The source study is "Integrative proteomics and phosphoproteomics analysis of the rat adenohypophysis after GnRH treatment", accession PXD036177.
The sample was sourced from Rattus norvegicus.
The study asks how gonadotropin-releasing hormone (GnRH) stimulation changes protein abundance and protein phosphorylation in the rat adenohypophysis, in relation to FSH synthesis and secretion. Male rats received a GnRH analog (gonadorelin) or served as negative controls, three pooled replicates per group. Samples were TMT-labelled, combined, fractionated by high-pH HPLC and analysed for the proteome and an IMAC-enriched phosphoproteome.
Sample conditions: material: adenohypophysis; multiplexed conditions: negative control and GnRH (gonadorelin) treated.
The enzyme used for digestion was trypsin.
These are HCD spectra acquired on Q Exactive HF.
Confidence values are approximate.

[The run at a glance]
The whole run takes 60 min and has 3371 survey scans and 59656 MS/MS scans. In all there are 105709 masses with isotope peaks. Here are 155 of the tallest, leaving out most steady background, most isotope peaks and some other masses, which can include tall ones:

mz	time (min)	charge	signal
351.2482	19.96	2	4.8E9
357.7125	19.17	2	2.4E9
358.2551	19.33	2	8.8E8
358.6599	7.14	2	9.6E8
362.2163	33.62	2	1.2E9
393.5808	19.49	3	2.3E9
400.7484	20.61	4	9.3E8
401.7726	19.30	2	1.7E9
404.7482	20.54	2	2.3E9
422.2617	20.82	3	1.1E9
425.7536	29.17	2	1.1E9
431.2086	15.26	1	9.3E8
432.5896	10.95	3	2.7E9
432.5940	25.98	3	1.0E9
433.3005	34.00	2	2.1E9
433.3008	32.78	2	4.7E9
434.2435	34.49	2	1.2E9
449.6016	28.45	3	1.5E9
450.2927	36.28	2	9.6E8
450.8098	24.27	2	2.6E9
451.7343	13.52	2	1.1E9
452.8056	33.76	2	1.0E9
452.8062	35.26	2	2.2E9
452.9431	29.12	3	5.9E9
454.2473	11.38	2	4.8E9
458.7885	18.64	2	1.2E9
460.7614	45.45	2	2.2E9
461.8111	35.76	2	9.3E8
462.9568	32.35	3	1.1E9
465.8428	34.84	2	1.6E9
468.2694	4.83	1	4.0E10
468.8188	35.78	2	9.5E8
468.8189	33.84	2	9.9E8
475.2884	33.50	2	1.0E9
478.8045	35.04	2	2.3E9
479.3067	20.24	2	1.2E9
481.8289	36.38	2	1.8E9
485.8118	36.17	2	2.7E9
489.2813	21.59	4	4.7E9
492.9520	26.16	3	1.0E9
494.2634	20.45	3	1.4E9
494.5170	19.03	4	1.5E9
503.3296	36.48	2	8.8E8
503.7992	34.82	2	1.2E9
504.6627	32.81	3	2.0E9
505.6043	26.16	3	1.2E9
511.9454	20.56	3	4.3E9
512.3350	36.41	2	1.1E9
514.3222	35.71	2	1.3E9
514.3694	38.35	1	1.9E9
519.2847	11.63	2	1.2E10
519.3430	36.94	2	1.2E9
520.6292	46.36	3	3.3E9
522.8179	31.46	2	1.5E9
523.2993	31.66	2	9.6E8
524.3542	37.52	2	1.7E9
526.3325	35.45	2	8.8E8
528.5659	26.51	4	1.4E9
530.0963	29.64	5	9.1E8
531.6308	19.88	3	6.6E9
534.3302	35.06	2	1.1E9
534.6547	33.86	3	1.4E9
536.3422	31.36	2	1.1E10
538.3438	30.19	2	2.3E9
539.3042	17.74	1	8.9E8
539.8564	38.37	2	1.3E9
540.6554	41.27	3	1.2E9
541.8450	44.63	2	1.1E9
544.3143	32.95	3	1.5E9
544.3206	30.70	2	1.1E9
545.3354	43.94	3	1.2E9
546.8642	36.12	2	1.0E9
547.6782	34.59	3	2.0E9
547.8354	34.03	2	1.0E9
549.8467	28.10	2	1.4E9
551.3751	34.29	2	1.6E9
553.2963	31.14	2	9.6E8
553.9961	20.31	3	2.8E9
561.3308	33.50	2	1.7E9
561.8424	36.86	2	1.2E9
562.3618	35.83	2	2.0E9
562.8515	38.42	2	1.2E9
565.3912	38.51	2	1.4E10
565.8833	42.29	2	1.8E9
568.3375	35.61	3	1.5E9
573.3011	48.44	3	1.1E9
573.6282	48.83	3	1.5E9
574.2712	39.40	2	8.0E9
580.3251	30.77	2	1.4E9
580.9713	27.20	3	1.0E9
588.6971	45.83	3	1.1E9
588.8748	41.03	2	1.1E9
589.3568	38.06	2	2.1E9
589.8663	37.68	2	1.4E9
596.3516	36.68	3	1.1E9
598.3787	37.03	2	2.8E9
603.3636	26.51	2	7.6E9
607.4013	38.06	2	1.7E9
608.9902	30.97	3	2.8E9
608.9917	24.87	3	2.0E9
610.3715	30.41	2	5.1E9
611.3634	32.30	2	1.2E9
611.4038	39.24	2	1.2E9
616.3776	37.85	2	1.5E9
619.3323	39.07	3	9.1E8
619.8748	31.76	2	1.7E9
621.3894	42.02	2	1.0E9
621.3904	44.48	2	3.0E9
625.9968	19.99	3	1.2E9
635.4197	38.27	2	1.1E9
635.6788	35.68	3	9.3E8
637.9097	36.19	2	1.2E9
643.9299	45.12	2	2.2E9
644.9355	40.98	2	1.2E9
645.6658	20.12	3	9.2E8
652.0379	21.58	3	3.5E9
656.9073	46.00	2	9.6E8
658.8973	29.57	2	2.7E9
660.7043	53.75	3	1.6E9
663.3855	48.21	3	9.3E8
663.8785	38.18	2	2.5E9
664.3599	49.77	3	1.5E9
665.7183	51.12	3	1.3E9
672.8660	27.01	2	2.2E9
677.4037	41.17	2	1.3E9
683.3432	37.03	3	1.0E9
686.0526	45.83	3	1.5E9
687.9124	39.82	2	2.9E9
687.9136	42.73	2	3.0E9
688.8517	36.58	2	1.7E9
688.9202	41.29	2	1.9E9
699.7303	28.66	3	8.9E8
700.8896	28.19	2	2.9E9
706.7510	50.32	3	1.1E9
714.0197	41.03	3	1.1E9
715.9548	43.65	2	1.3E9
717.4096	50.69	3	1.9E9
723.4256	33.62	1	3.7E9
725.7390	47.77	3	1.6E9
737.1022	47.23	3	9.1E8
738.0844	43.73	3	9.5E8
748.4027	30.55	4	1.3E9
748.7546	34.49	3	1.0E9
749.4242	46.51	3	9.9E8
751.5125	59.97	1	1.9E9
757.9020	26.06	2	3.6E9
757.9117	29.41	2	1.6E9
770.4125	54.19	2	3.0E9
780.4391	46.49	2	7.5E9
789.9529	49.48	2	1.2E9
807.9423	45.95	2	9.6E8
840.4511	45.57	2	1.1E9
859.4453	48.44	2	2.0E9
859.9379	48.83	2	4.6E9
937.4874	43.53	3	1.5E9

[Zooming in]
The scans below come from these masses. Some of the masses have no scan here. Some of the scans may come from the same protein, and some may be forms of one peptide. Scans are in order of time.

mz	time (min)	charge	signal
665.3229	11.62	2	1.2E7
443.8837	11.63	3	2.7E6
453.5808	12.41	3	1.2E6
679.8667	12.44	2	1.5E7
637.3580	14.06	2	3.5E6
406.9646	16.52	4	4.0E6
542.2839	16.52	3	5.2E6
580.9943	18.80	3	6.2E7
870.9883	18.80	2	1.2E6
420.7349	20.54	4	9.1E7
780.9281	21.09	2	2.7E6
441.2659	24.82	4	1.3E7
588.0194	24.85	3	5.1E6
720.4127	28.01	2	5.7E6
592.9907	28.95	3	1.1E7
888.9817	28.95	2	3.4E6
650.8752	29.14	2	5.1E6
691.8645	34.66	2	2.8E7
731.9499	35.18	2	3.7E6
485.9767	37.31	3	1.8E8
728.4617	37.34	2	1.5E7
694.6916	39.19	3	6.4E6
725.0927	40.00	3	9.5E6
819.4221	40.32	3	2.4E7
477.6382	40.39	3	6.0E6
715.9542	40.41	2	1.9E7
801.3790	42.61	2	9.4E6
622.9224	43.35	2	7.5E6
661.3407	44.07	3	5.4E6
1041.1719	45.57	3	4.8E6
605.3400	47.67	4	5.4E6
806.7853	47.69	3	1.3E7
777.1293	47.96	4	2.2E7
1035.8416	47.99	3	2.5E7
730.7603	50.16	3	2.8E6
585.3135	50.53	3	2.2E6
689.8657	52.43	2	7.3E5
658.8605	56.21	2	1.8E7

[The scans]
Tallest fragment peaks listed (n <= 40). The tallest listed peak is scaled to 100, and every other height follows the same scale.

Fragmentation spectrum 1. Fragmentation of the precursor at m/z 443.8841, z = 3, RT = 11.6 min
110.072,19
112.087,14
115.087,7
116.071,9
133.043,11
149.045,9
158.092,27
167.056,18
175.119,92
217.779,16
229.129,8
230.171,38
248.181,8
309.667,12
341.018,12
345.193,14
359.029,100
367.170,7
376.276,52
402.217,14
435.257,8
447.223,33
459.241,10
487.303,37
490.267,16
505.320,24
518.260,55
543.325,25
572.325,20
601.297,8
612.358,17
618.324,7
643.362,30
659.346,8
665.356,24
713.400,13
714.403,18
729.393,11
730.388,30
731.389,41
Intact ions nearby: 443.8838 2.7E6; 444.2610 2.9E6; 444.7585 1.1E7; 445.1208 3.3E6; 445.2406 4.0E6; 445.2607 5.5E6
Ions assigned:
376.276 → y1+
505.320 → y2+
665.356 → y3+
447.223 → b2+
518.260 → b3+
601.297 → b4-CH4SO+
490.267 → a3+
133.043 → immonium C(cam)
230.171 → tag ion
Interpretation: [TMT6plex]-GC[Carbamidomethyl]AM[Oxidation]C[Carbamidomethyl]EK[TMT6plex] (0.99)
Protein: N(4)-(Beta-N-acetylglucosaminyl)-L-asparaginase (Aga, P30919)

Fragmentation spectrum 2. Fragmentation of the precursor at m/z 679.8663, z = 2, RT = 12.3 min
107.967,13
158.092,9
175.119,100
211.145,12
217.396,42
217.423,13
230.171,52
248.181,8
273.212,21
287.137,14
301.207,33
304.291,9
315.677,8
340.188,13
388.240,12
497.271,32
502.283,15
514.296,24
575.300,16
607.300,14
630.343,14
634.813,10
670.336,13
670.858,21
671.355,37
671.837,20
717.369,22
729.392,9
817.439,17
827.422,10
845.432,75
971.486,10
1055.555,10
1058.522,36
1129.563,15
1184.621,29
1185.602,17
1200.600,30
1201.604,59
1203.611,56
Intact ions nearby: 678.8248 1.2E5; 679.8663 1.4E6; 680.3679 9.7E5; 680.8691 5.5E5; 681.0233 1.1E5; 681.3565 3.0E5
Ions assigned:
175.119 → y1+
514.296 → y4+
729.392 → y6+
971.486 → y8+
1058.522 → y9+
301.207 → b1+
388.240 → b2+
502.283 → b3+
630.343 → b4+
717.369 → b5+
845.432 → b6+
1055.555 → b8+
1184.621 → b9+
158.092 → y1-NH3+
287.137 → y2-NH3+
497.271 → y4-NH3+
827.422 → b6-H2O+
273.212 → a1+
817.439 → a6+
670.858 → precursor-H2O++
671.355 → precursor-NH3++
211.145 → int PL
340.188 → int PLE
230.171 → tag ion
Interpretation: [TMT6plex]-ASNQSQPLER (0.99)
Protein: Oxysterol-binding protein (Osbpl2, A6KMB6)

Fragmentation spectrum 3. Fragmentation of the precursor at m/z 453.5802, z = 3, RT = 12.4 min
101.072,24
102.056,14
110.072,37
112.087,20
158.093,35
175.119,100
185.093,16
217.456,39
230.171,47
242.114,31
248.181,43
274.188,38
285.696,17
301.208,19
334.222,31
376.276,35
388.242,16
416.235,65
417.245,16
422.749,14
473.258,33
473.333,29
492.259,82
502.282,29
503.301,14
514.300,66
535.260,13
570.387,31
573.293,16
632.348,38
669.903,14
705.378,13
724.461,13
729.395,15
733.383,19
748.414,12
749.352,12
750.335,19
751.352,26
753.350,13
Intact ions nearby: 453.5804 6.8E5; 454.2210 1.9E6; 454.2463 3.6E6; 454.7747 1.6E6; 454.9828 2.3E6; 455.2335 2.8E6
The same neutral mass as scan 2, at another charge and at about the same time. Shared peaks include that scan's b1+, b2+, b3+, y1+, y4+ and y6+.
Ions assigned:
175.119 → y1+
417.245 → y3+
514.300 → y4+
729.395 → y6+
301.208 → b1+
388.242 → b2+
502.282 → b3+
158.093 → y1-NH3+
101.072 → immonium Q
102.056 → immonium E
112.087 → immonium R-NH3
230.171 → tag ion
Interpretation: [TMT6plex]-ASNQSQPLER (0.99)
Protein: Oxysterol-binding protein (Osbpl2, A6KMB6)

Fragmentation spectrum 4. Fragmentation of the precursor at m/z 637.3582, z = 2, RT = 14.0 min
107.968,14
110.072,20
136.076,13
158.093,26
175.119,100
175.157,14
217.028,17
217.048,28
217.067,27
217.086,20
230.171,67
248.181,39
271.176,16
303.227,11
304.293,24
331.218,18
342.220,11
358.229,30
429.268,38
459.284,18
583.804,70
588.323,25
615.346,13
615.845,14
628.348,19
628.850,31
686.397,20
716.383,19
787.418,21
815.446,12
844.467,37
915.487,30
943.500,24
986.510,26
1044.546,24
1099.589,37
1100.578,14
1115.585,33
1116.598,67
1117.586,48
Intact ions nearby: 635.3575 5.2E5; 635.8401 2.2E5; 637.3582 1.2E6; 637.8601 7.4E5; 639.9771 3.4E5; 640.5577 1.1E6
Ions assigned:
175.119 → y1+
686.397 → y6+
815.446 → y7+
943.500 → y8+
331.218 → b1+
459.284 → b2+
588.323 → b3+
716.383 → b4+
787.418 → b5+
915.487 → b6+
986.510 → b7+
1099.589 → b8+
158.093 → y1-NH3+
271.176 → y2-NH3+
342.220 → y3-NH3+
303.227 → a1+
628.348 → precursor-H2O++
628.850 → precursor-NH3++
230.171 → tag ion
Interpretation: [TMT6plex]-TQEQAQALR (0.99)
Protein: Atrial natriuretic peptide receptor 2 (Npr2, P16067)

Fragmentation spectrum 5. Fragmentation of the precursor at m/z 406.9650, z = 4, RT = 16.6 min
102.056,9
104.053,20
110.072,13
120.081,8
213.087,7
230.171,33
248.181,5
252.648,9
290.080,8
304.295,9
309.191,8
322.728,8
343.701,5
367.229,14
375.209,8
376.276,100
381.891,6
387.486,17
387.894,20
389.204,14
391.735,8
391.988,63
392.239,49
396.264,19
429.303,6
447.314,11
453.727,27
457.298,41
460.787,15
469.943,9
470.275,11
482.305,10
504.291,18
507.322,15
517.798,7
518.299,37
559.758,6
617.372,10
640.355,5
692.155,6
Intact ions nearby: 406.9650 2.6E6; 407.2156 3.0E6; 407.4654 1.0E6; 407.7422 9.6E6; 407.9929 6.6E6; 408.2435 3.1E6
Ions assigned:
376.276 → y1+
507.322 → y2+
367.229 → b1+
504.291 → b2+
252.648 → b2++
617.372 → b3+
309.191 → b3++
389.204 → b4++
453.727 → b5++
102.056 → immonium E
104.053 → immonium M
110.072 → immonium H
230.171 → tag ion
Interpretation: [TMT6plex]-HHLC[Carbamidomethyl]EPDMK[TMT6plex] (0.99)
Protein: MMS19 nucleotide excision repair protein (Mms19, M0R6T4)

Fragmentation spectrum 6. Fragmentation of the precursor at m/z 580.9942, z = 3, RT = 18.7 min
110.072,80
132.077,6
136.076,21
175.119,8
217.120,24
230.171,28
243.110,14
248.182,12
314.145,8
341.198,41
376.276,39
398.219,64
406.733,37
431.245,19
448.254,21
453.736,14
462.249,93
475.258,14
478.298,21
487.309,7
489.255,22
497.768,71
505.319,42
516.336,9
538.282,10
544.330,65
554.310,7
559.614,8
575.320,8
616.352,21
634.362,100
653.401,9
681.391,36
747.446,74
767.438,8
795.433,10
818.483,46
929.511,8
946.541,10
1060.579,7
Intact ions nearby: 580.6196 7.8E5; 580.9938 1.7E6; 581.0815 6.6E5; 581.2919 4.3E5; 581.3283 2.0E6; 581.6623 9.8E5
Ions assigned:
376.276 → y1+
505.319 → y2+
634.362 → y3+
747.446 → y4+
818.483 → y5+
946.541 → y6+
1060.579 → y7+
431.245 → b2+
544.330 → b3+
681.391 → b4+
341.198 → b4++
795.433 → b5+
398.219 → b5++
462.249 → b6++
497.768 → b7++
554.310 → b8++
487.309 → y2-H2O+
616.352 → y3-H2O+
929.511 → y6-NH3+
453.736 → b6-NH3++
489.255 → b7-NH3++
516.336 → a3+
767.438 → a5+
575.320 → precursor-NH3+++
243.110 → int NQ
314.145 → int NQA
110.072 → immonium H
230.171 → tag ion
Interpretation: [TMT6plex]-NSLHNQAIEEK[TMT6plex] (0.99)
Protein: N(4)-(Beta-N-acetylglucosaminyl)-L-asparaginase (Aga, P30919)

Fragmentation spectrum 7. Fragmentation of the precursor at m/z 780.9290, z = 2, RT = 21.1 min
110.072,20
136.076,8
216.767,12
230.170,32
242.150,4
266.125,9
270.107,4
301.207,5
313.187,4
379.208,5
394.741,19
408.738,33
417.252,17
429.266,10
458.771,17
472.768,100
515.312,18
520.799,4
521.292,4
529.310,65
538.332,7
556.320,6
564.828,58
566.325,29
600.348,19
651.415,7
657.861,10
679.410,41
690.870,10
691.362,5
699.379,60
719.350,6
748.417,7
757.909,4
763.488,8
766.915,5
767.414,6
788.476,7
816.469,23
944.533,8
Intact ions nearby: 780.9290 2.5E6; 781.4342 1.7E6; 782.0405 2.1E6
Ions assigned: nothing assigned
Interpretation: unassigned

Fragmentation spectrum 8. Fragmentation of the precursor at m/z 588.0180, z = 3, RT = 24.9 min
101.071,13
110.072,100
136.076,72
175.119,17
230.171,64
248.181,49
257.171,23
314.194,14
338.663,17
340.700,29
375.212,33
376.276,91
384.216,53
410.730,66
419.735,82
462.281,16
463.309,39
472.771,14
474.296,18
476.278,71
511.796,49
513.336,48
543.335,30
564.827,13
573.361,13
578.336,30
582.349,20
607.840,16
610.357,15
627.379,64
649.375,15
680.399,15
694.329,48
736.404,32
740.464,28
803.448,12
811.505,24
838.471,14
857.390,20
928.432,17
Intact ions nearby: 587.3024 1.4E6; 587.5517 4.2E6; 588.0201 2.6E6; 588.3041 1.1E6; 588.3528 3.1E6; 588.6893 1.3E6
Ions assigned:
376.276 → y1+
513.336 → y2+
257.171 → y2++
627.379 → y3+
314.194 → y3++
740.464 → y4+
811.505 → y5+
610.357 → y9++
543.335 → b3+
680.399 → b4+
340.700 → b4++
384.216 → b5++
838.471 → b6+
419.735 → b6++
476.278 → b7++
511.796 → b8++
375.212 → b5-H2O++
410.730 → b6-H2O++
582.349 → precursor-NH3+++
110.072 → immonium H
230.171 → tag ion
Interpretation: [TMT6plex]-ALEHSALAINHK[TMT6plex] (0.99)
Protein: CTP synthase 2 (Ctps2, Q5U2N0)
Probably mixed in: [TMT6plex]-DTTM[Oxidation]YAVSADSK[TMT6plex] [z=3] - y2+ 463.309, y3+ 578.336, y4+ 649.375, b4+ 694.329, y5+ 736.404, b5+ 857.390, b6+ 928.432

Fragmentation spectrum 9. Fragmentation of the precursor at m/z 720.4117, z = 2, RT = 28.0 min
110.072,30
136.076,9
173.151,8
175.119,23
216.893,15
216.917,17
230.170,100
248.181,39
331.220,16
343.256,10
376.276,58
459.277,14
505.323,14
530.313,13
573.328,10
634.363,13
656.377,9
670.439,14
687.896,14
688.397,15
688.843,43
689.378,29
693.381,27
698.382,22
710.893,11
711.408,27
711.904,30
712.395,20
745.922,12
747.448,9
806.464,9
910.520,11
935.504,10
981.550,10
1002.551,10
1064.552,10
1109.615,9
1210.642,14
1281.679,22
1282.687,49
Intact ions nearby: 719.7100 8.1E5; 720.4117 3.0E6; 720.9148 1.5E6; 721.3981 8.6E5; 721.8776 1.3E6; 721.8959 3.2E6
Ions assigned:
376.276 → y1+
505.323 → y2+
634.363 → y3+
747.448 → y4+
910.520 → y5+
981.550 → y6+
1109.615 → y7+
331.220 → b1+
459.277 → b2+
530.313 → b3+
693.381 → b4+
806.464 → b5+
935.504 → b6+
1064.552 → b7+
711.408 → precursor-H2O++
711.904 → precursor-NH3++
136.076 → immonium Y
230.170 → tag ion
Interpretation: [TMT6plex]-TQAYLEEK[TMT6plex] (0.99)
Protein: Atrial natriuretic peptide receptor 2 (Npr2, P16067) (or a close relative)

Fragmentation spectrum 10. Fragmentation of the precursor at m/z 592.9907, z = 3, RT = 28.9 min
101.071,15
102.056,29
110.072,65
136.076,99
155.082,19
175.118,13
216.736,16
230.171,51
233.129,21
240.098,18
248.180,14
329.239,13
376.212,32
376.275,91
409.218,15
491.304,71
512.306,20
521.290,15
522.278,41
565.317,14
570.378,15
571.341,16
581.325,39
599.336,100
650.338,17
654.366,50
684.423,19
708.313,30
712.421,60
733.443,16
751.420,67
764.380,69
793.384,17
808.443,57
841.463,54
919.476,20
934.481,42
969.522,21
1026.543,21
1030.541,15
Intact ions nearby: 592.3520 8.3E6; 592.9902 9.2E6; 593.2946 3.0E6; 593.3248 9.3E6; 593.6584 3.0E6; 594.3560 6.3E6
Ions assigned:
376.275 → y1+
491.304 → y2+
654.366 → y3+
751.420 → y4+
376.212 → y4++
808.443 → y5+
512.306 → b4+
599.336 → b5+
712.421 → b6+
841.463 → b7+
969.522 → b8+
1026.543 → b9+
919.476 → y6-NH3+
581.325 → b5-H2O+
571.341 → a5+
684.423 → a6+
155.082 → int GP
101.071 → immonium Q
102.056 → immonium E
136.076 → immonium Y
230.171 → tag ion
Interpretation: [TMT6plex]-GPAGSIEQGPYDK[TMT6plex] (0.99)
Protein: Chloride channel CLIC-like protein 1 (Clcc1, Q9WU61)

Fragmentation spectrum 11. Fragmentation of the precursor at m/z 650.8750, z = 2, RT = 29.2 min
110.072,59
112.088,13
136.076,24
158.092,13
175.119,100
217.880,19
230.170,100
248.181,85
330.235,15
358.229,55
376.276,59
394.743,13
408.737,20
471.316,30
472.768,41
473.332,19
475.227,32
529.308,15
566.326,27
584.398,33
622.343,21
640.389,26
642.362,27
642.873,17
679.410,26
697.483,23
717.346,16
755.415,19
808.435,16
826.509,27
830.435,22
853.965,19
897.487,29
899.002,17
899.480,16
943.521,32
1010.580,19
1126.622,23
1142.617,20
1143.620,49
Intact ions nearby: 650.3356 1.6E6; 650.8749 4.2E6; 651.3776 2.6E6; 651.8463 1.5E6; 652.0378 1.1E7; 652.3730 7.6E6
Ions assigned:
175.119 → y1+
475.227 → y4+
717.346 → y6+
830.435 → y7+
943.521 → y8+
358.229 → b1+
471.316 → b2+
584.398 → b3+
697.483 → b4+
1126.622 → b8+
158.092 → y1-NH3+
330.235 → a1+
642.362 → precursor-NH3++
112.088 → immonium R-NH3
230.170 → tag ion
Interpretation: [TMT6plex]-QIIIEANDR (0.99)
Protein: Spermatogenesis-defective protein 39 homolog (Vipas39, Q5PQN6)

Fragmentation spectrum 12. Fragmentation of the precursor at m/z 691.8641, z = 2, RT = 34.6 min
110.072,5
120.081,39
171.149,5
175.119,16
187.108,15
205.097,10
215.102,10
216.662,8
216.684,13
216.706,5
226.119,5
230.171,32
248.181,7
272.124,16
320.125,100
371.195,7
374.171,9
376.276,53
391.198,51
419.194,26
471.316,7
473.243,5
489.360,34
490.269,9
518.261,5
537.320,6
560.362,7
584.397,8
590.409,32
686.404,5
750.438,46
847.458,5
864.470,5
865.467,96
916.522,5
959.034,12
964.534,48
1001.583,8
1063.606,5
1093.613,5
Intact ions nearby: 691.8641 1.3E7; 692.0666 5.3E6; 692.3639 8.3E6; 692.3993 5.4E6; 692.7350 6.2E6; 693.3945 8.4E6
Ions assigned:
376.276 → y1+
489.360 → y2+
590.409 → y3+
750.438 → y4+
865.467 → y5+
964.534 → y6+
1063.606 → y7+
205.097 → b2+
320.125 → b3+
419.194 → b4+
518.261 → b5+
847.458 → y5-H2O+
391.198 → a4+
490.269 → a5+
187.108 → int DV-CO
215.102 → int DV
272.124 → int GDV
371.195 → int GDVV
120.081 → immonium F
230.171 → tag ion
Interpretation: FGDVVDC[Carbamidomethyl]TLK[TMT6plex] (0.99)
Protein: Heterogeneous nuclear ribonucleoprotein D0 (Hnrnpd, Q9JJ54)

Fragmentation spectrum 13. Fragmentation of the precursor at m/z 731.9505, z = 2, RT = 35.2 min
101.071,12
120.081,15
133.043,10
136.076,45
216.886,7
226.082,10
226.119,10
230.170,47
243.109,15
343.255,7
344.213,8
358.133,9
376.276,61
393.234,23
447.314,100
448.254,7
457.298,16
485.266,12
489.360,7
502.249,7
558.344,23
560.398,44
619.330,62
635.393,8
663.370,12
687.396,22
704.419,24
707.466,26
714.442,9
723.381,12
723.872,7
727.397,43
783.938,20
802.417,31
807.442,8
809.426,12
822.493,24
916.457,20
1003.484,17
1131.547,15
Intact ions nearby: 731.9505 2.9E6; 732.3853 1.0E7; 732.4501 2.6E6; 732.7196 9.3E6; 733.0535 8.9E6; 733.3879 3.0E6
Ions assigned:
376.276 → y1+
635.393 → y4+
807.442 → y6+
230.170 → tag ion
Interpretation: [TMT6plex]-TLLVGDSATK[TMT6plex] (0.50)
Protein: N(4)-(Beta-N-acetylglucosaminyl)-L-asparaginase (Aga, P30919), if the peptide is right

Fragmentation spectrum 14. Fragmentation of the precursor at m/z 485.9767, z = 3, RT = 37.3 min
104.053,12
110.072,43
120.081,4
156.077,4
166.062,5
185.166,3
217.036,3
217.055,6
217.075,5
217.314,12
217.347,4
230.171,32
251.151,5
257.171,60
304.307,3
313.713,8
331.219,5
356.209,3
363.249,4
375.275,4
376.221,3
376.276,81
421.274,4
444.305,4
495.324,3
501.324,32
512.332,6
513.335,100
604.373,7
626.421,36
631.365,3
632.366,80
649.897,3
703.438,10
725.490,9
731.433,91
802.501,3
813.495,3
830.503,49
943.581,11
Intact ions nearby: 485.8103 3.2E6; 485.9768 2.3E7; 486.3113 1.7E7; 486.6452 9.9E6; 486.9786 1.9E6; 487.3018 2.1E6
Ions assigned:
376.276 → y1+
513.335 → y2+
257.171 → y2++
626.421 → y3+
313.713 → y3++
725.490 → y4+
363.249 → y4++
331.219 → b1+
444.305 → b2+
501.324 → b3+
632.366 → b4+
731.433 → b5+
830.503 → b6+
943.581 → b7+
495.324 → y2-H2O+
604.373 → a4+
703.438 → a5+
251.151 → int IH
104.053 → immonium M
110.072 → immonium H
230.171 → tag ion
Interpretation: [TMT6plex]-TIGMVVIHK[TMT6plex] (0.99)
Protein: N(4)-(Beta-N-acetylglucosaminyl)-L-asparaginase (Aga, P30919)

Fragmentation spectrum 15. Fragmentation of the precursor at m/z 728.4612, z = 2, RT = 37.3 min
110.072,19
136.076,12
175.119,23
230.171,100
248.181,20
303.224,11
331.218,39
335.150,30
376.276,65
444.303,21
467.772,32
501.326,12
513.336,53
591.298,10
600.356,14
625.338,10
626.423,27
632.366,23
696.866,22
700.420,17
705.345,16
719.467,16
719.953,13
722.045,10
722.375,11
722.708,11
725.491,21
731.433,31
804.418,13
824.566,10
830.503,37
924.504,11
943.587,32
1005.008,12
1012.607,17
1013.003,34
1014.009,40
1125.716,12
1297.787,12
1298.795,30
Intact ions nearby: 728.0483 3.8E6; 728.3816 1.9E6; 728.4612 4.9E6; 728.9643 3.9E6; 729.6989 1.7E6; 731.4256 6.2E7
Same neutral mass as scan 14, at another charge and at about the same time. Shared peaks include that scan's b4+, b5+, b6+, b7+, y1+, y2+, y3+ and y4+.
Ions assigned:
376.276 → y1+
513.336 → y2+
626.423 → y3+
725.491 → y4+
824.566 → y5+
1012.607 → y7+
1125.716 → y8+
331.218 → b1+
444.303 → b2+
501.326 → b3+
632.366 → b4+
731.433 → b5+
830.503 → b6+
943.587 → b7+
303.224 → a1+
719.953 → precursor-NH3++
110.072 → immonium H
230.171 → tag ion
Interpretation: [TMT6plex]-TIGMVVIHK[TMT6plex] (0.99)
Protein: N(4)-(Beta-N-acetylglucosaminyl)-L-asparaginase (Aga, P30919)

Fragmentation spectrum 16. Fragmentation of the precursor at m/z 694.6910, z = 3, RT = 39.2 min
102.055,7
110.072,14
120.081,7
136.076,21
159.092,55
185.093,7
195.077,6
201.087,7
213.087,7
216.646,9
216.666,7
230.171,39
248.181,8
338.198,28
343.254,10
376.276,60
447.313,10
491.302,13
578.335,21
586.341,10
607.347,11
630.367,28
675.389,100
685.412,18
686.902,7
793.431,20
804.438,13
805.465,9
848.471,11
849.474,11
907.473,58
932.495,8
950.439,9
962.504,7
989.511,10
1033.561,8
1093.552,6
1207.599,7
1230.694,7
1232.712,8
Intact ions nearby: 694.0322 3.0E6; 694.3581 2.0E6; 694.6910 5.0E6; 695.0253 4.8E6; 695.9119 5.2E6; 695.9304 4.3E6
Ions assigned:
376.276 → y1+
491.302 → y2+
578.335 → y3+
675.389 → y4+
338.198 → y4++
804.438 → y5+
932.495 → y7+
989.511 → y8+
343.254 → b1+
630.367 → b4+
793.431 → b5+
907.473 → b6+
1093.552 → b7+
1207.599 → b9+
185.093 → int PS
201.087 → int AE
102.055 → immonium E
136.076 → immonium Y
159.092 → immonium W
230.171 → tag ion
Interpretation: [TMT6plex]-LASEYNWGGAEPSDK[TMT6plex] (0.99)
Protein: N-terminal kinase-like protein (Scyl1, Q5M9F8)

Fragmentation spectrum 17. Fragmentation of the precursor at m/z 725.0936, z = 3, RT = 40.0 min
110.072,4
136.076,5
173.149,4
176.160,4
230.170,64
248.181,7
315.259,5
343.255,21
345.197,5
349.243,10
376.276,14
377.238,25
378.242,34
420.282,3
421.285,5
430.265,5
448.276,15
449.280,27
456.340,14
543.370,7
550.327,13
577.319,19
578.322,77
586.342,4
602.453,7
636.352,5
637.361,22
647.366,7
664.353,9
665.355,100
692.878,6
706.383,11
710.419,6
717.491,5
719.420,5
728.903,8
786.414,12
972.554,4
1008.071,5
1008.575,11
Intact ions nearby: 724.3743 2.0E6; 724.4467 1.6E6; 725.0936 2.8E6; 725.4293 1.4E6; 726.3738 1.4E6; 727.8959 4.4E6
Ions assigned:
376.276 → y1+
430.265 → b6++
728.903 → b12++
786.414 → b13++
719.420 → precursor-NH3+++
230.170 → tag ion
Interpretation: [TMT6plex]-SLATTRPTVNADDLLK[TMT6plex] (0.90)
Protein: Vacuolar protein sorting-associated protein 4A (Vps4a, Q793F9)

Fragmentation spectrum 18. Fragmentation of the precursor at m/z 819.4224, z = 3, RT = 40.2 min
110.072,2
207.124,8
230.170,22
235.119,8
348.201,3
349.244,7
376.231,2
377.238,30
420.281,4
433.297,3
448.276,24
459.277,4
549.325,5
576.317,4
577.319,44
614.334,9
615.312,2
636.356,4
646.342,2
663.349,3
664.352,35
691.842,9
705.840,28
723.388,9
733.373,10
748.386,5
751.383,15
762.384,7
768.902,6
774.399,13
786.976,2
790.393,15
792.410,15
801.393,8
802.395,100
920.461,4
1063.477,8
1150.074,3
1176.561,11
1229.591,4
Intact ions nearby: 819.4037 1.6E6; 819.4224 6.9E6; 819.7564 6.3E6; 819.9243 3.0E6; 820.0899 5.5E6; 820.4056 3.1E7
Ions assigned:
920.461 → y7+
1229.591 → y10+
614.334 → b6++
768.902 → b9++
230.170 → tag ion
Interpretation: [TMT6plex]-YC[Carbamidomethyl]GPYK[TMT6plex]PPDFLEQNNR (0.60)
Protein: N(4)-(Beta-N-acetylglucosaminyl)-L-asparaginase (Aga, P30919), if the peptide is right

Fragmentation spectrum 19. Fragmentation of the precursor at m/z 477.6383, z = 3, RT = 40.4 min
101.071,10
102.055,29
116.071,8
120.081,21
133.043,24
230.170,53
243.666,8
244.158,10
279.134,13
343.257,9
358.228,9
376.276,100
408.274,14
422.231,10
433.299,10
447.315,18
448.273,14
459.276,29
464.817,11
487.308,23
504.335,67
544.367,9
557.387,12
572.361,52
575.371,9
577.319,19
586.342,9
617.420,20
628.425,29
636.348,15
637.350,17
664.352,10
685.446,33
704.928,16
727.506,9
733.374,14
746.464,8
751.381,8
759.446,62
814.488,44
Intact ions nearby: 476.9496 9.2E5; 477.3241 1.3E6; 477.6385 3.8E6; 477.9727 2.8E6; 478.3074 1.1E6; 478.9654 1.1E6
Ions assigned:
376.276 → y1+
504.335 → y2+
617.420 → y3+
746.464 → y4+
358.228 → b1+
459.276 → b2+
572.361 → b3+
685.446 → b4+
814.488 → b5+
487.308 → y2-NH3+
244.158 → y2-NH3++
544.367 → a3+
101.071 → immonium Q
102.055 → immonium E
230.170 → tag ion
Interpretation: [TMT6plex]-QTLLEIQK[TMT6plex] (0.99)
Protein: Chloride channel CLIC-like protein 1 (Clcc1, Q9WU61)

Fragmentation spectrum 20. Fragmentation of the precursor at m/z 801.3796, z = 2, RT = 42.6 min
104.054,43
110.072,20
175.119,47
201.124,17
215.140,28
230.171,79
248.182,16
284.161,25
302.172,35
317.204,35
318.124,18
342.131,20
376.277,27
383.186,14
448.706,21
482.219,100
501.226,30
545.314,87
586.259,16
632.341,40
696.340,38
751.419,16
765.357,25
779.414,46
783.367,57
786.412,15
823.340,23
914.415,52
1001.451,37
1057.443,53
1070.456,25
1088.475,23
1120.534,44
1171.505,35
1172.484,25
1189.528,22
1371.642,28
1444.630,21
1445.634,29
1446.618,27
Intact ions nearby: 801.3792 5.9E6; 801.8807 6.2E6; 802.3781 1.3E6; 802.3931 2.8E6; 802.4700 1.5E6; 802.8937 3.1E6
Ions assigned:
175.119 → y1+
482.219 → y3+
823.340 → y6+
1057.443 → y8+
317.204 → b1+
545.314 → b3+
632.341 → b4+
779.414 → b5+
1120.534 → b8+
318.124 → y2-NH3+
751.419 → a5+
342.131 → int PED
230.171 → tag ion
Interpretation: [TMT6plex]-SLDSFPEDFC[Carbamidomethyl]R (0.99)
Protein: N-terminal kinase-like protein (Scyl1, Q5M9F8)

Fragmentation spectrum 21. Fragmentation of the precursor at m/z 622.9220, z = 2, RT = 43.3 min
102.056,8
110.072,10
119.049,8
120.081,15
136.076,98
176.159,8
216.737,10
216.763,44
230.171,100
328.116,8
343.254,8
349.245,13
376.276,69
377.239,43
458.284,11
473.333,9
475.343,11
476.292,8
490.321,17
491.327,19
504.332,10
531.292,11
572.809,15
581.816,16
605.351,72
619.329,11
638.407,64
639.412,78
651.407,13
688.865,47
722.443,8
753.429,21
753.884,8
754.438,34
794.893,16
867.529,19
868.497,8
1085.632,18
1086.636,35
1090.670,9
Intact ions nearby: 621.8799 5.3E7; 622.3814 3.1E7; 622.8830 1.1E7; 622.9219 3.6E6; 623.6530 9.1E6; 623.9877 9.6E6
Ions assigned:
376.276 → y1+
343.254 → b1+
639.412 → b4-H2O+
230.171 → tag ion
Interpretation: [TMT6plex]-ISNIVIK[TMT6plex] (0.45) / [TMT6plex]-GLAVSVLK[TMT6plex] (0.10)

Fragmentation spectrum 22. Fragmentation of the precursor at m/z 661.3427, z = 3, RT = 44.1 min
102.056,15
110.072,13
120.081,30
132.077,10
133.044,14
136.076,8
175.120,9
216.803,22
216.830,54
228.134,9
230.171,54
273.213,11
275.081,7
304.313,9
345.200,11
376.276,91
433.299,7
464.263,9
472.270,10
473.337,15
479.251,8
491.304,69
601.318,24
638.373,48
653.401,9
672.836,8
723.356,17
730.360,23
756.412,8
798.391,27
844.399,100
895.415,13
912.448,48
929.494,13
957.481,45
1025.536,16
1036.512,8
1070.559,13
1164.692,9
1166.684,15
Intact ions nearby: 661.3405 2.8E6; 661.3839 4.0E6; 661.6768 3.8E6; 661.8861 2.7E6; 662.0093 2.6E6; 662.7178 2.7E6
Ions assigned:
376.276 → y1+
491.304 → y2+
638.373 → y3+
798.391 → y4+
912.448 → y5+
1025.536 → y6+
472.270 → b2+
601.318 → b3+
730.360 → b4+
844.399 → b5+
957.481 → b6+
1070.559 → b7+
895.415 → y5-NH3+
929.494 → a6+
228.134 → int NI
275.081 → int NC[Carbamidomethyl]
102.056 → immonium E
120.081 → immonium F
133.044 → immonium C(cam)
230.171 → tag ion
Interpretation: [TMT6plex]-QNEENILNC[Carbamidomethyl]FDK[TMT6plex] (0.99)
Protein: Pre-mRNA-processing factor 39 (Prpf39, D4A5S9)

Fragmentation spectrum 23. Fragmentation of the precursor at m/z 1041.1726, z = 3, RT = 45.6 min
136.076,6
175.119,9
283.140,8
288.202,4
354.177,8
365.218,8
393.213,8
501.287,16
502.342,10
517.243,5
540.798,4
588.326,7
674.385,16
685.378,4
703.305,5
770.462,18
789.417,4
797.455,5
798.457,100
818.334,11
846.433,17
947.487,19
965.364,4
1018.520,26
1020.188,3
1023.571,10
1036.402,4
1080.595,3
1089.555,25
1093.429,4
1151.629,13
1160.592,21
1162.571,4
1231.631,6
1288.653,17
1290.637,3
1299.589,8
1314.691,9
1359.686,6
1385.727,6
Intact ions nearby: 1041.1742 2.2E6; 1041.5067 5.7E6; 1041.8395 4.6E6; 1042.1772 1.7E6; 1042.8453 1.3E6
Ions assigned:
175.119 → y1+
288.202 → y2+
502.342 → y4+
674.385 → y6+
789.417 → y7+
846.433 → y8+
947.487 → y9+
1018.520 → y10+
1089.555 → y11+
1160.592 → y12+
1231.631 → y13+
1288.653 → y14+
1359.686 → y15+
501.287 → b3+
588.326 → b4+
685.378 → b5+
798.457 → b6+
1023.571 → b9+
1080.595 → b10+
1151.629 → b11+
1314.691 → b12+
1385.727 → b13+
770.462 → a6+
283.140 → int PGAG
354.177 → int PGAGA
365.218 → int PIPG
517.243 → int PGAGAY
136.076 → immonium Y
Interpretation: [TMT6plex]-VGDSPIPGAGAYADDM[Oxidation]AGAAAATGDGDTLLR (0.99)
Protein: N(4)-(Beta-N-acetylglucosaminyl)-L-asparaginase (Aga, P30919)

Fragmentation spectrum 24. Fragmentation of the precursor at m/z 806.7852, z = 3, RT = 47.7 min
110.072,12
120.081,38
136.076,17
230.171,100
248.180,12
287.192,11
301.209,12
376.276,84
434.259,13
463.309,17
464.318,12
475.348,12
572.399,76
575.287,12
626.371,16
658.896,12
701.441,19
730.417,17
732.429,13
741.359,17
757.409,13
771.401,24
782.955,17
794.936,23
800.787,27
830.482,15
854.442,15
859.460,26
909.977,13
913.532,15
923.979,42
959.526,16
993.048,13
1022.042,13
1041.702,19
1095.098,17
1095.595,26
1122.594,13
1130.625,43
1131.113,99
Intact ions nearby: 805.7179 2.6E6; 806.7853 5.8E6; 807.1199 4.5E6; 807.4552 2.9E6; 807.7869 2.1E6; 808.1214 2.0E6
Ions assigned:
376.276 → y1+
475.348 → y2+
572.399 → y3+
701.441 → y4+
830.482 → y5+
959.526 → y6+
658.896 → y7++
732.429 → y8++
782.955 → y9++
993.048 → y12++
287.192 → b1+
434.259 → b2+
741.359 → b4+
854.442 → b5+
730.417 → b8++
794.936 → b9++
859.460 → b10++
923.979 → b11++
1022.042 → b13++
800.787 → precursor-H2O+++
120.081 → immonium F
230.171 → tag ion
Interpretation: [TMT6plex]-GFC[Carbamidomethyl]FITFK[TMT6plex]EEEPVK[TMT6plex] (0.99)
Protein: Heterogeneous nuclear ribonucleoprotein D0 (Hnrnpd, Q9JJ54)

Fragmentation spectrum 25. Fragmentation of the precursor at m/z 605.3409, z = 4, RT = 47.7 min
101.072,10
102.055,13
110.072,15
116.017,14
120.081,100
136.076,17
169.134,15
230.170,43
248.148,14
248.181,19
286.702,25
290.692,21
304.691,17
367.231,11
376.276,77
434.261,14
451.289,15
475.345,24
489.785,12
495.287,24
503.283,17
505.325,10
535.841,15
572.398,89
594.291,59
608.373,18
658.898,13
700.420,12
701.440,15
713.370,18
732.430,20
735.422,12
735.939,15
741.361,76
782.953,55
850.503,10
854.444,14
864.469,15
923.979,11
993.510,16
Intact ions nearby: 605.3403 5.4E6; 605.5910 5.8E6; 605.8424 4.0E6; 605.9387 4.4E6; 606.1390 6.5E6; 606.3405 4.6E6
The same neutral mass as scan 24, at another charge and at about the same time. Recurring here: that scan's b11++, y1+, y2+, y3+, y4+, y7++, y8++ and y9++.
Ions assigned:
376.276 → y1+
475.345 → y2+
572.398 → y3+
286.702 → y3++
701.440 → y4+
658.898 → y7++
732.430 → y8++
782.953 → y9++
434.261 → b2+
594.291 → b3+
741.361 → b4+
854.444 → b5+
923.979 → b11++
713.370 → a4+
735.422 → int TFK[TMT6plex]E
102.055 → immonium E
120.081 → immonium F
230.170 → tag ion
Interpretation: [TMT6plex]-GFC[Carbamidomethyl]FITFK[TMT6plex]EEEPVK[TMT6plex] (0.99)
Protein: Heterogeneous nuclear ribonucleoprotein D0 (Hnrnpd, Q9JJ54)

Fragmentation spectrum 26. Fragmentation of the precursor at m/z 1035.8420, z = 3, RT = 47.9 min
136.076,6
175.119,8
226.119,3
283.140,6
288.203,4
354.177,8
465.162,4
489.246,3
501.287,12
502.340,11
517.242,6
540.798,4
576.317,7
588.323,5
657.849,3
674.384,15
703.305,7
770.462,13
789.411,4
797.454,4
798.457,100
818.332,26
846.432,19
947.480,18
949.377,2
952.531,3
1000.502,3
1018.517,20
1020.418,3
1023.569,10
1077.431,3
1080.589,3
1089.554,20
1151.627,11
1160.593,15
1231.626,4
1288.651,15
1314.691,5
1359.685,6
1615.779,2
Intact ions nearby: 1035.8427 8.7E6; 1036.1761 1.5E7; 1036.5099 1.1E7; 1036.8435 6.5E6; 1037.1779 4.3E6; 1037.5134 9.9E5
Against scan 23, this peptide measures about 15.99 Da lighter. Shared peaks include that scan's y8+, y9+, y10+, y11+, y12+, y13+, y14+ and y15+.
Ions assigned:
175.119 → y1+
288.203 → y2+
502.340 → y4+
674.384 → y6+
789.411 → y7+
846.432 → y8+
947.480 → y9+
1018.517 → y10+
1089.554 → y11+
1160.593 → y12+
1231.626 → y13+
1288.651 → y14+
1359.685 → y15+
501.287 → b3+
588.323 → b4+
798.457 → b6+
952.531 → b8+
1023.569 → b9+
1080.589 → b10+
1151.627 → b11+
1314.691 → b12+
1615.779 → b15+
1000.502 → y10-H2O+
770.462 → a6+
226.119 → int PGA
283.140 → int PGAG
354.177 → int PGAGA
465.162 → int YADD
517.242 → int PGAGAY
136.076 → immonium Y
Interpretation: [TMT6plex]-VGDSPIPGAGAYADDMAGAAAATGDGDTLLR (0.99)
Protein: N(4)-(Beta-N-acetylglucosaminyl)-L-asparaginase (Aga, P30919)

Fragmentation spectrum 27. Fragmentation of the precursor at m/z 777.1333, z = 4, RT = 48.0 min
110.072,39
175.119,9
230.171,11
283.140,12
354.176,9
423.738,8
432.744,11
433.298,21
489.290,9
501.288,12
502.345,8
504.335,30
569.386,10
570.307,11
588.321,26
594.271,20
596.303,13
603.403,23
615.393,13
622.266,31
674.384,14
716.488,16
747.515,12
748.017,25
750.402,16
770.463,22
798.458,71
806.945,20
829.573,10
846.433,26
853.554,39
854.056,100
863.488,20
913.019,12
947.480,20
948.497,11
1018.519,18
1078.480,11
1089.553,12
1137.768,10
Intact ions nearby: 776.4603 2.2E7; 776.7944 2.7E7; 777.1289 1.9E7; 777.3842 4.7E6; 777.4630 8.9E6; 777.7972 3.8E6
The same neutral mass as scan 26, in a different charge state and at about the same time. Recurring here: scan 26's b4+, b6+, y1+, y6+, y8+, y9+, y10+ and y11+.
Ions assigned:
175.119 → y1+
674.384 → y6+
846.433 → y8+
947.480 → y9+
1018.519 → y10+
1089.553 → y11+
501.288 → b3+
588.321 → b4+
798.458 → b6+
570.307 → b4-H2O+
770.463 → a6+
283.140 → int PGAG
354.176 → int PGAGA
230.171 → tag ion
Interpretation: [TMT6plex]-VGDSPIPGAGAYADDMAGAAAATGDGDTLLR (0.90)
Protein: N(4)-(Beta-N-acetylglucosaminyl)-L-asparaginase (Aga, P30919)

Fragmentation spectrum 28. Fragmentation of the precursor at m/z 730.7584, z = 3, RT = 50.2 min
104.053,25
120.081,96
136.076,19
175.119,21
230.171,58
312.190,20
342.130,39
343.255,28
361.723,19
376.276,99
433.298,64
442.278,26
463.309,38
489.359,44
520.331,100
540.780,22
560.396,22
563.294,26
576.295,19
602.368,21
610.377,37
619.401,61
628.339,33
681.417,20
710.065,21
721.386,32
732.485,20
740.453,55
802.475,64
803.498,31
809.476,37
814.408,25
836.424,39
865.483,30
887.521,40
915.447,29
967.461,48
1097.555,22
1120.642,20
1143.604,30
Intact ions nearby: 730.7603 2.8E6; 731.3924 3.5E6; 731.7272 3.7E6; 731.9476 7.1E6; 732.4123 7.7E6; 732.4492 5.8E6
Ions assigned:
376.276 → y1+
489.359 → y2+
560.396 → y3+
343.255 → b1+
120.081 → immonium F
136.076 → immonium Y
230.171 → tag ion
Interpretation: [TMT6plex]-LYQHAVEYFLHAIK[TMT6plex] (0.85)
Protein: Vacuolar protein sorting-associated protein 4A (Vps4a, Q793F9)

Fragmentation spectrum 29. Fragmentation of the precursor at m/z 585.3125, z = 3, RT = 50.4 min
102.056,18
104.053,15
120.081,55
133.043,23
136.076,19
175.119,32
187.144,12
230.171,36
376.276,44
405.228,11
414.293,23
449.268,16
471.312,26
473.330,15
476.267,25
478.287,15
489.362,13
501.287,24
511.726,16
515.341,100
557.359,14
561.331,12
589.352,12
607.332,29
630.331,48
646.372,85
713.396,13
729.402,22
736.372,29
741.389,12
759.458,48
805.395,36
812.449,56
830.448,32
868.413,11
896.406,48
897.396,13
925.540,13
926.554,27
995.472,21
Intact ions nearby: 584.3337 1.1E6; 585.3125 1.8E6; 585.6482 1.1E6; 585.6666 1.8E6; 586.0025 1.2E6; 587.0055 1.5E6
Ions assigned:
175.119 → y1+
405.228 → y3+
476.267 → y4+
589.352 → y5+
646.372 → y6+
759.458 → y7+
478.287 → b2+
607.332 → b3+
736.372 → b4+
896.406 → b5+
995.472 → b6+
868.413 → a5+
102.056 → immonium E
104.053 → immonium M
120.081 → immonium F
133.043 → immonium C(cam)
230.171 → tag ion
Interpretation: [TMT6plex]-TFEEC[Carbamidomethyl]VLGLAMVR (0.99)
Protein: Pre-mRNA-processing factor 39 (Prpf39, D4A5S9)

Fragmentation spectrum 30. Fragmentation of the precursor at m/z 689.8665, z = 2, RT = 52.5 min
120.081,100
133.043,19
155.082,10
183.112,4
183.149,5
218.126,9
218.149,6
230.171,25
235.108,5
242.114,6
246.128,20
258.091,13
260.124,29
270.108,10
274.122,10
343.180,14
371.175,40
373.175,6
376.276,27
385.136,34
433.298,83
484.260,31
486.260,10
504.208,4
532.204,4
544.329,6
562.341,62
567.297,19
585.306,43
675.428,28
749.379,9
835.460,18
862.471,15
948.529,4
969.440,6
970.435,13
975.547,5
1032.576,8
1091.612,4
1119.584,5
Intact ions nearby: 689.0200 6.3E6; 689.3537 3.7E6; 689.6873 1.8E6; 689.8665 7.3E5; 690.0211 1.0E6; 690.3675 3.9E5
Ions assigned:
260.124 → y3+
749.379 → b4+
862.471 → b5+
975.547 → b6+
1032.576 → b7+
1119.584 → b8+
242.114 → y3-H2O+
1091.612 → a8+
120.081 → immonium F
230.171 → tag ion
Interpretation: [TMT6plex]-GEWFLLGSPGS (0.99)
Protein: MMS19 nucleotide excision repair protein (Mms19, M0R6T4)

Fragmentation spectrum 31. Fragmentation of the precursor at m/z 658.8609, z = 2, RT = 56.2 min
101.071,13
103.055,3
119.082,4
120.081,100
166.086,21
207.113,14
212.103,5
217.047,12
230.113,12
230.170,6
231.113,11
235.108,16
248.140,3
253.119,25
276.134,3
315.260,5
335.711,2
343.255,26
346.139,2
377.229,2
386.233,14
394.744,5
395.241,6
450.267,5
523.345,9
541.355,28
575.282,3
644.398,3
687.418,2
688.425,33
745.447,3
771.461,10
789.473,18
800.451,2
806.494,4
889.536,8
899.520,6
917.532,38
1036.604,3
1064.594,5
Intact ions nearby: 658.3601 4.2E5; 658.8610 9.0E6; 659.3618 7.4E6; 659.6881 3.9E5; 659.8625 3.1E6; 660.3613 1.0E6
Ions assigned:
166.086 → y1+
253.119 → y2+
343.255 → b1+
541.355 → b3+
688.425 → b4+
789.473 → b5+
917.532 → b6+
1064.594 → b7+
235.108 → y2-H2O+
523.345 → b3-H2O+
771.461 → b5-H2O+
899.520 → b6-H2O+
315.260 → a1+
889.536 → a6+
1036.604 → a7+
212.103 → int TQ-H2O
230.113 → int TQ
248.140 → int QF-CO
276.134 → int QF
575.282 → int PTFTQ
101.071 → immonium Q
120.081 → immonium F
230.170 → tag ion
Interpretation: [TMT6plex]-LPTFTQFSF (0.99)
Protein: N(4)-(Beta-N-acetylglucosaminyl)-L-asparaginase (Aga, P30919)

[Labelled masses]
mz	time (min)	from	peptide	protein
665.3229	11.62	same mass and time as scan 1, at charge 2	[TMT6plex]-GC[Carbamidomethyl]AM[Oxidation]C[Carbamidomethyl]EK[TMT6plex]	Aga
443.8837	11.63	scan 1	[TMT6plex]-GC[Carbamidomethyl]AM[Oxidation]C[Carbamidomethyl]EK[TMT6plex]	Aga
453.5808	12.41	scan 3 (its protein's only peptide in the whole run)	[TMT6plex]-ASNQSQPLER	Osbpl2 (rests on one peptide)
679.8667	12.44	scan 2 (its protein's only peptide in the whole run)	[TMT6plex]-ASNQSQPLER	Osbpl2 (rests on one peptide)
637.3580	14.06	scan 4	[TMT6plex]-TQEQAQALR	Npr2
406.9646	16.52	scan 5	[TMT6plex]-HHLC[Carbamidomethyl]EPDMK[TMT6plex]	Mms19
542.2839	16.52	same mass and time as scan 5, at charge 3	[TMT6plex]-HHLC[Carbamidomethyl]EPDMK[TMT6plex]	Mms19
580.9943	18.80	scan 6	[TMT6plex]-NSLHNQAIEEK[TMT6plex]	Aga
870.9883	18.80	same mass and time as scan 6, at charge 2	[TMT6plex]-NSLHNQAIEEK[TMT6plex]	Aga
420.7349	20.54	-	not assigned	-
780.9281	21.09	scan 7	not assigned	-
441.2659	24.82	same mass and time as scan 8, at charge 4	[TMT6plex]-ALEHSALAINHK[TMT6plex]	Ctps2
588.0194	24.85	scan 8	[TMT6plex]-ALEHSALAINHK[TMT6plex]	Ctps2
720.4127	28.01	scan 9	[TMT6plex]-TQAYLEEK[TMT6plex]	Npr2 (or a close relative)
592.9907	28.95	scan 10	[TMT6plex]-GPAGSIEQGPYDK[TMT6plex]	Clcc1
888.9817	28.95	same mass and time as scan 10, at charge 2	[TMT6plex]-GPAGSIEQGPYDK[TMT6plex]	Clcc1
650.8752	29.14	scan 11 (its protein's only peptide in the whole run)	[TMT6plex]-QIIIEANDR	Vipas39 (rests on one peptide)
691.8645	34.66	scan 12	FGDVVDC[Carbamidomethyl]TLK[TMT6plex]	Hnrnpd
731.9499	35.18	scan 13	[TMT6plex]-TLLVGDSATK[TMT6plex] (uncertain)	Aga, if the peptide is right
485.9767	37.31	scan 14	[TMT6plex]-TIGMVVIHK[TMT6plex]	Aga
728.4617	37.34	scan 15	[TMT6plex]-TIGMVVIHK[TMT6plex]	Aga
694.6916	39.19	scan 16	[TMT6plex]-LASEYNWGGAEPSDK[TMT6plex]	Scyl1
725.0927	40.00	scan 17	[TMT6plex]-SLATTRPTVNADDLLK[TMT6plex]	Vps4a
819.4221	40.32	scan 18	[TMT6plex]-YC[Carbamidomethyl]GPYK[TMT6plex]PPDFLEQNNR (uncertain)	Aga, if the peptide is right
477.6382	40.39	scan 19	[TMT6plex]-QTLLEIQK[TMT6plex]	Clcc1
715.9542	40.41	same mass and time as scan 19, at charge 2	[TMT6plex]-QTLLEIQK[TMT6plex]	Clcc1
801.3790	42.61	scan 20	[TMT6plex]-SLDSFPEDFC[Carbamidomethyl]R	Scyl1
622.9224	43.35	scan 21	[TMT6plex]-ISNIVIK[TMT6plex] (only a guess)	-
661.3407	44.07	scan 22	[TMT6plex]-QNEENILNC[Carbamidomethyl]FDK[TMT6plex]	Prpf39
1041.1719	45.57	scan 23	[TMT6plex]-VGDSPIPGAGAYADDM[Oxidation]AGAAAATGDGDTLLR	Aga
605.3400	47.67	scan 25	[TMT6plex]-GFC[Carbamidomethyl]FITFK[TMT6plex]EEEPVK[TMT6plex]	Hnrnpd
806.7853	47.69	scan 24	[TMT6plex]-GFC[Carbamidomethyl]FITFK[TMT6plex]EEEPVK[TMT6plex]	Hnrnpd
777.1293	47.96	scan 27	[TMT6plex]-VGDSPIPGAGAYADDMAGAAAATGDGDTLLR	Aga
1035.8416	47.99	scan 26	[TMT6plex]-VGDSPIPGAGAYADDMAGAAAATGDGDTLLR	Aga
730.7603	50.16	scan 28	[TMT6plex]-LYQHAVEYFLHAIK[TMT6plex]	Vps4a
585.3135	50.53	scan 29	[TMT6plex]-TFEEC[Carbamidomethyl]VLGLAMVR	Prpf39
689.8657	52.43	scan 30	[TMT6plex]-GEWFLLGSPGS	Mms19
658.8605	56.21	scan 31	[TMT6plex]-LPTFTQFSF	Aga

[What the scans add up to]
- Scans 1, 6, 14, 15, 23, 26, 27 and 31: 5 peptides of N(4)-(Beta-N-acetylglucosaminyl)-L-asparaginase (Aga, P30919). These scans cover residues 60-66, 205-213, 234-264, 319-327 and 331-341 of its 345 residues. Scans 13 and 18 may belong here too.
- Scans 4 and 9: 2 peptides of Atrial natriuretic peptide receptor 2 (Npr2, P16067). These scans cover residues 279-287 and 820-827 of its 1047 residues. 1 of the peptides could also come from a close relative.
- Scans 5 and 30: 2 peptides of MMS19 nucleotide excision repair protein (Mms19, M0R6T4). These scans cover residues 359-367 and 1021-1031 of its 1031 residues.
- Scans 10 and 19: 2 peptides of Chloride channel CLIC-like protein 1 (Clcc1, Q9WU61). These scans cover residues 132-139 and 402-414 of its 541 residues.
- Scans 12, 24 and 25: 2 peptides of Heterogeneous nuclear ribonucleoprotein D0 (Hnrnpd, Q9JJ54). These scans cover residues 118-127 and 222-235 of its 353 residues.
- Scans 16 and 20: 2 peptides of N-terminal kinase-like protein (Scyl1, Q5M9F8). These scans cover residues 300-310 and 718-732 of its 807 residues.
- Scans 17 and 28: 2 peptides of Vacuolar protein sorting-associated protein 4A (Vps4a, Q793F9). These scans cover residues 31-44 and 410-425 of its 437 residues.
- Scans 22 and 29: 2 peptides of Pre-mRNA-processing factor 39 (Prpf39, D4A5S9). These scans cover residues 443-455 and 541-552 of its 664 residues.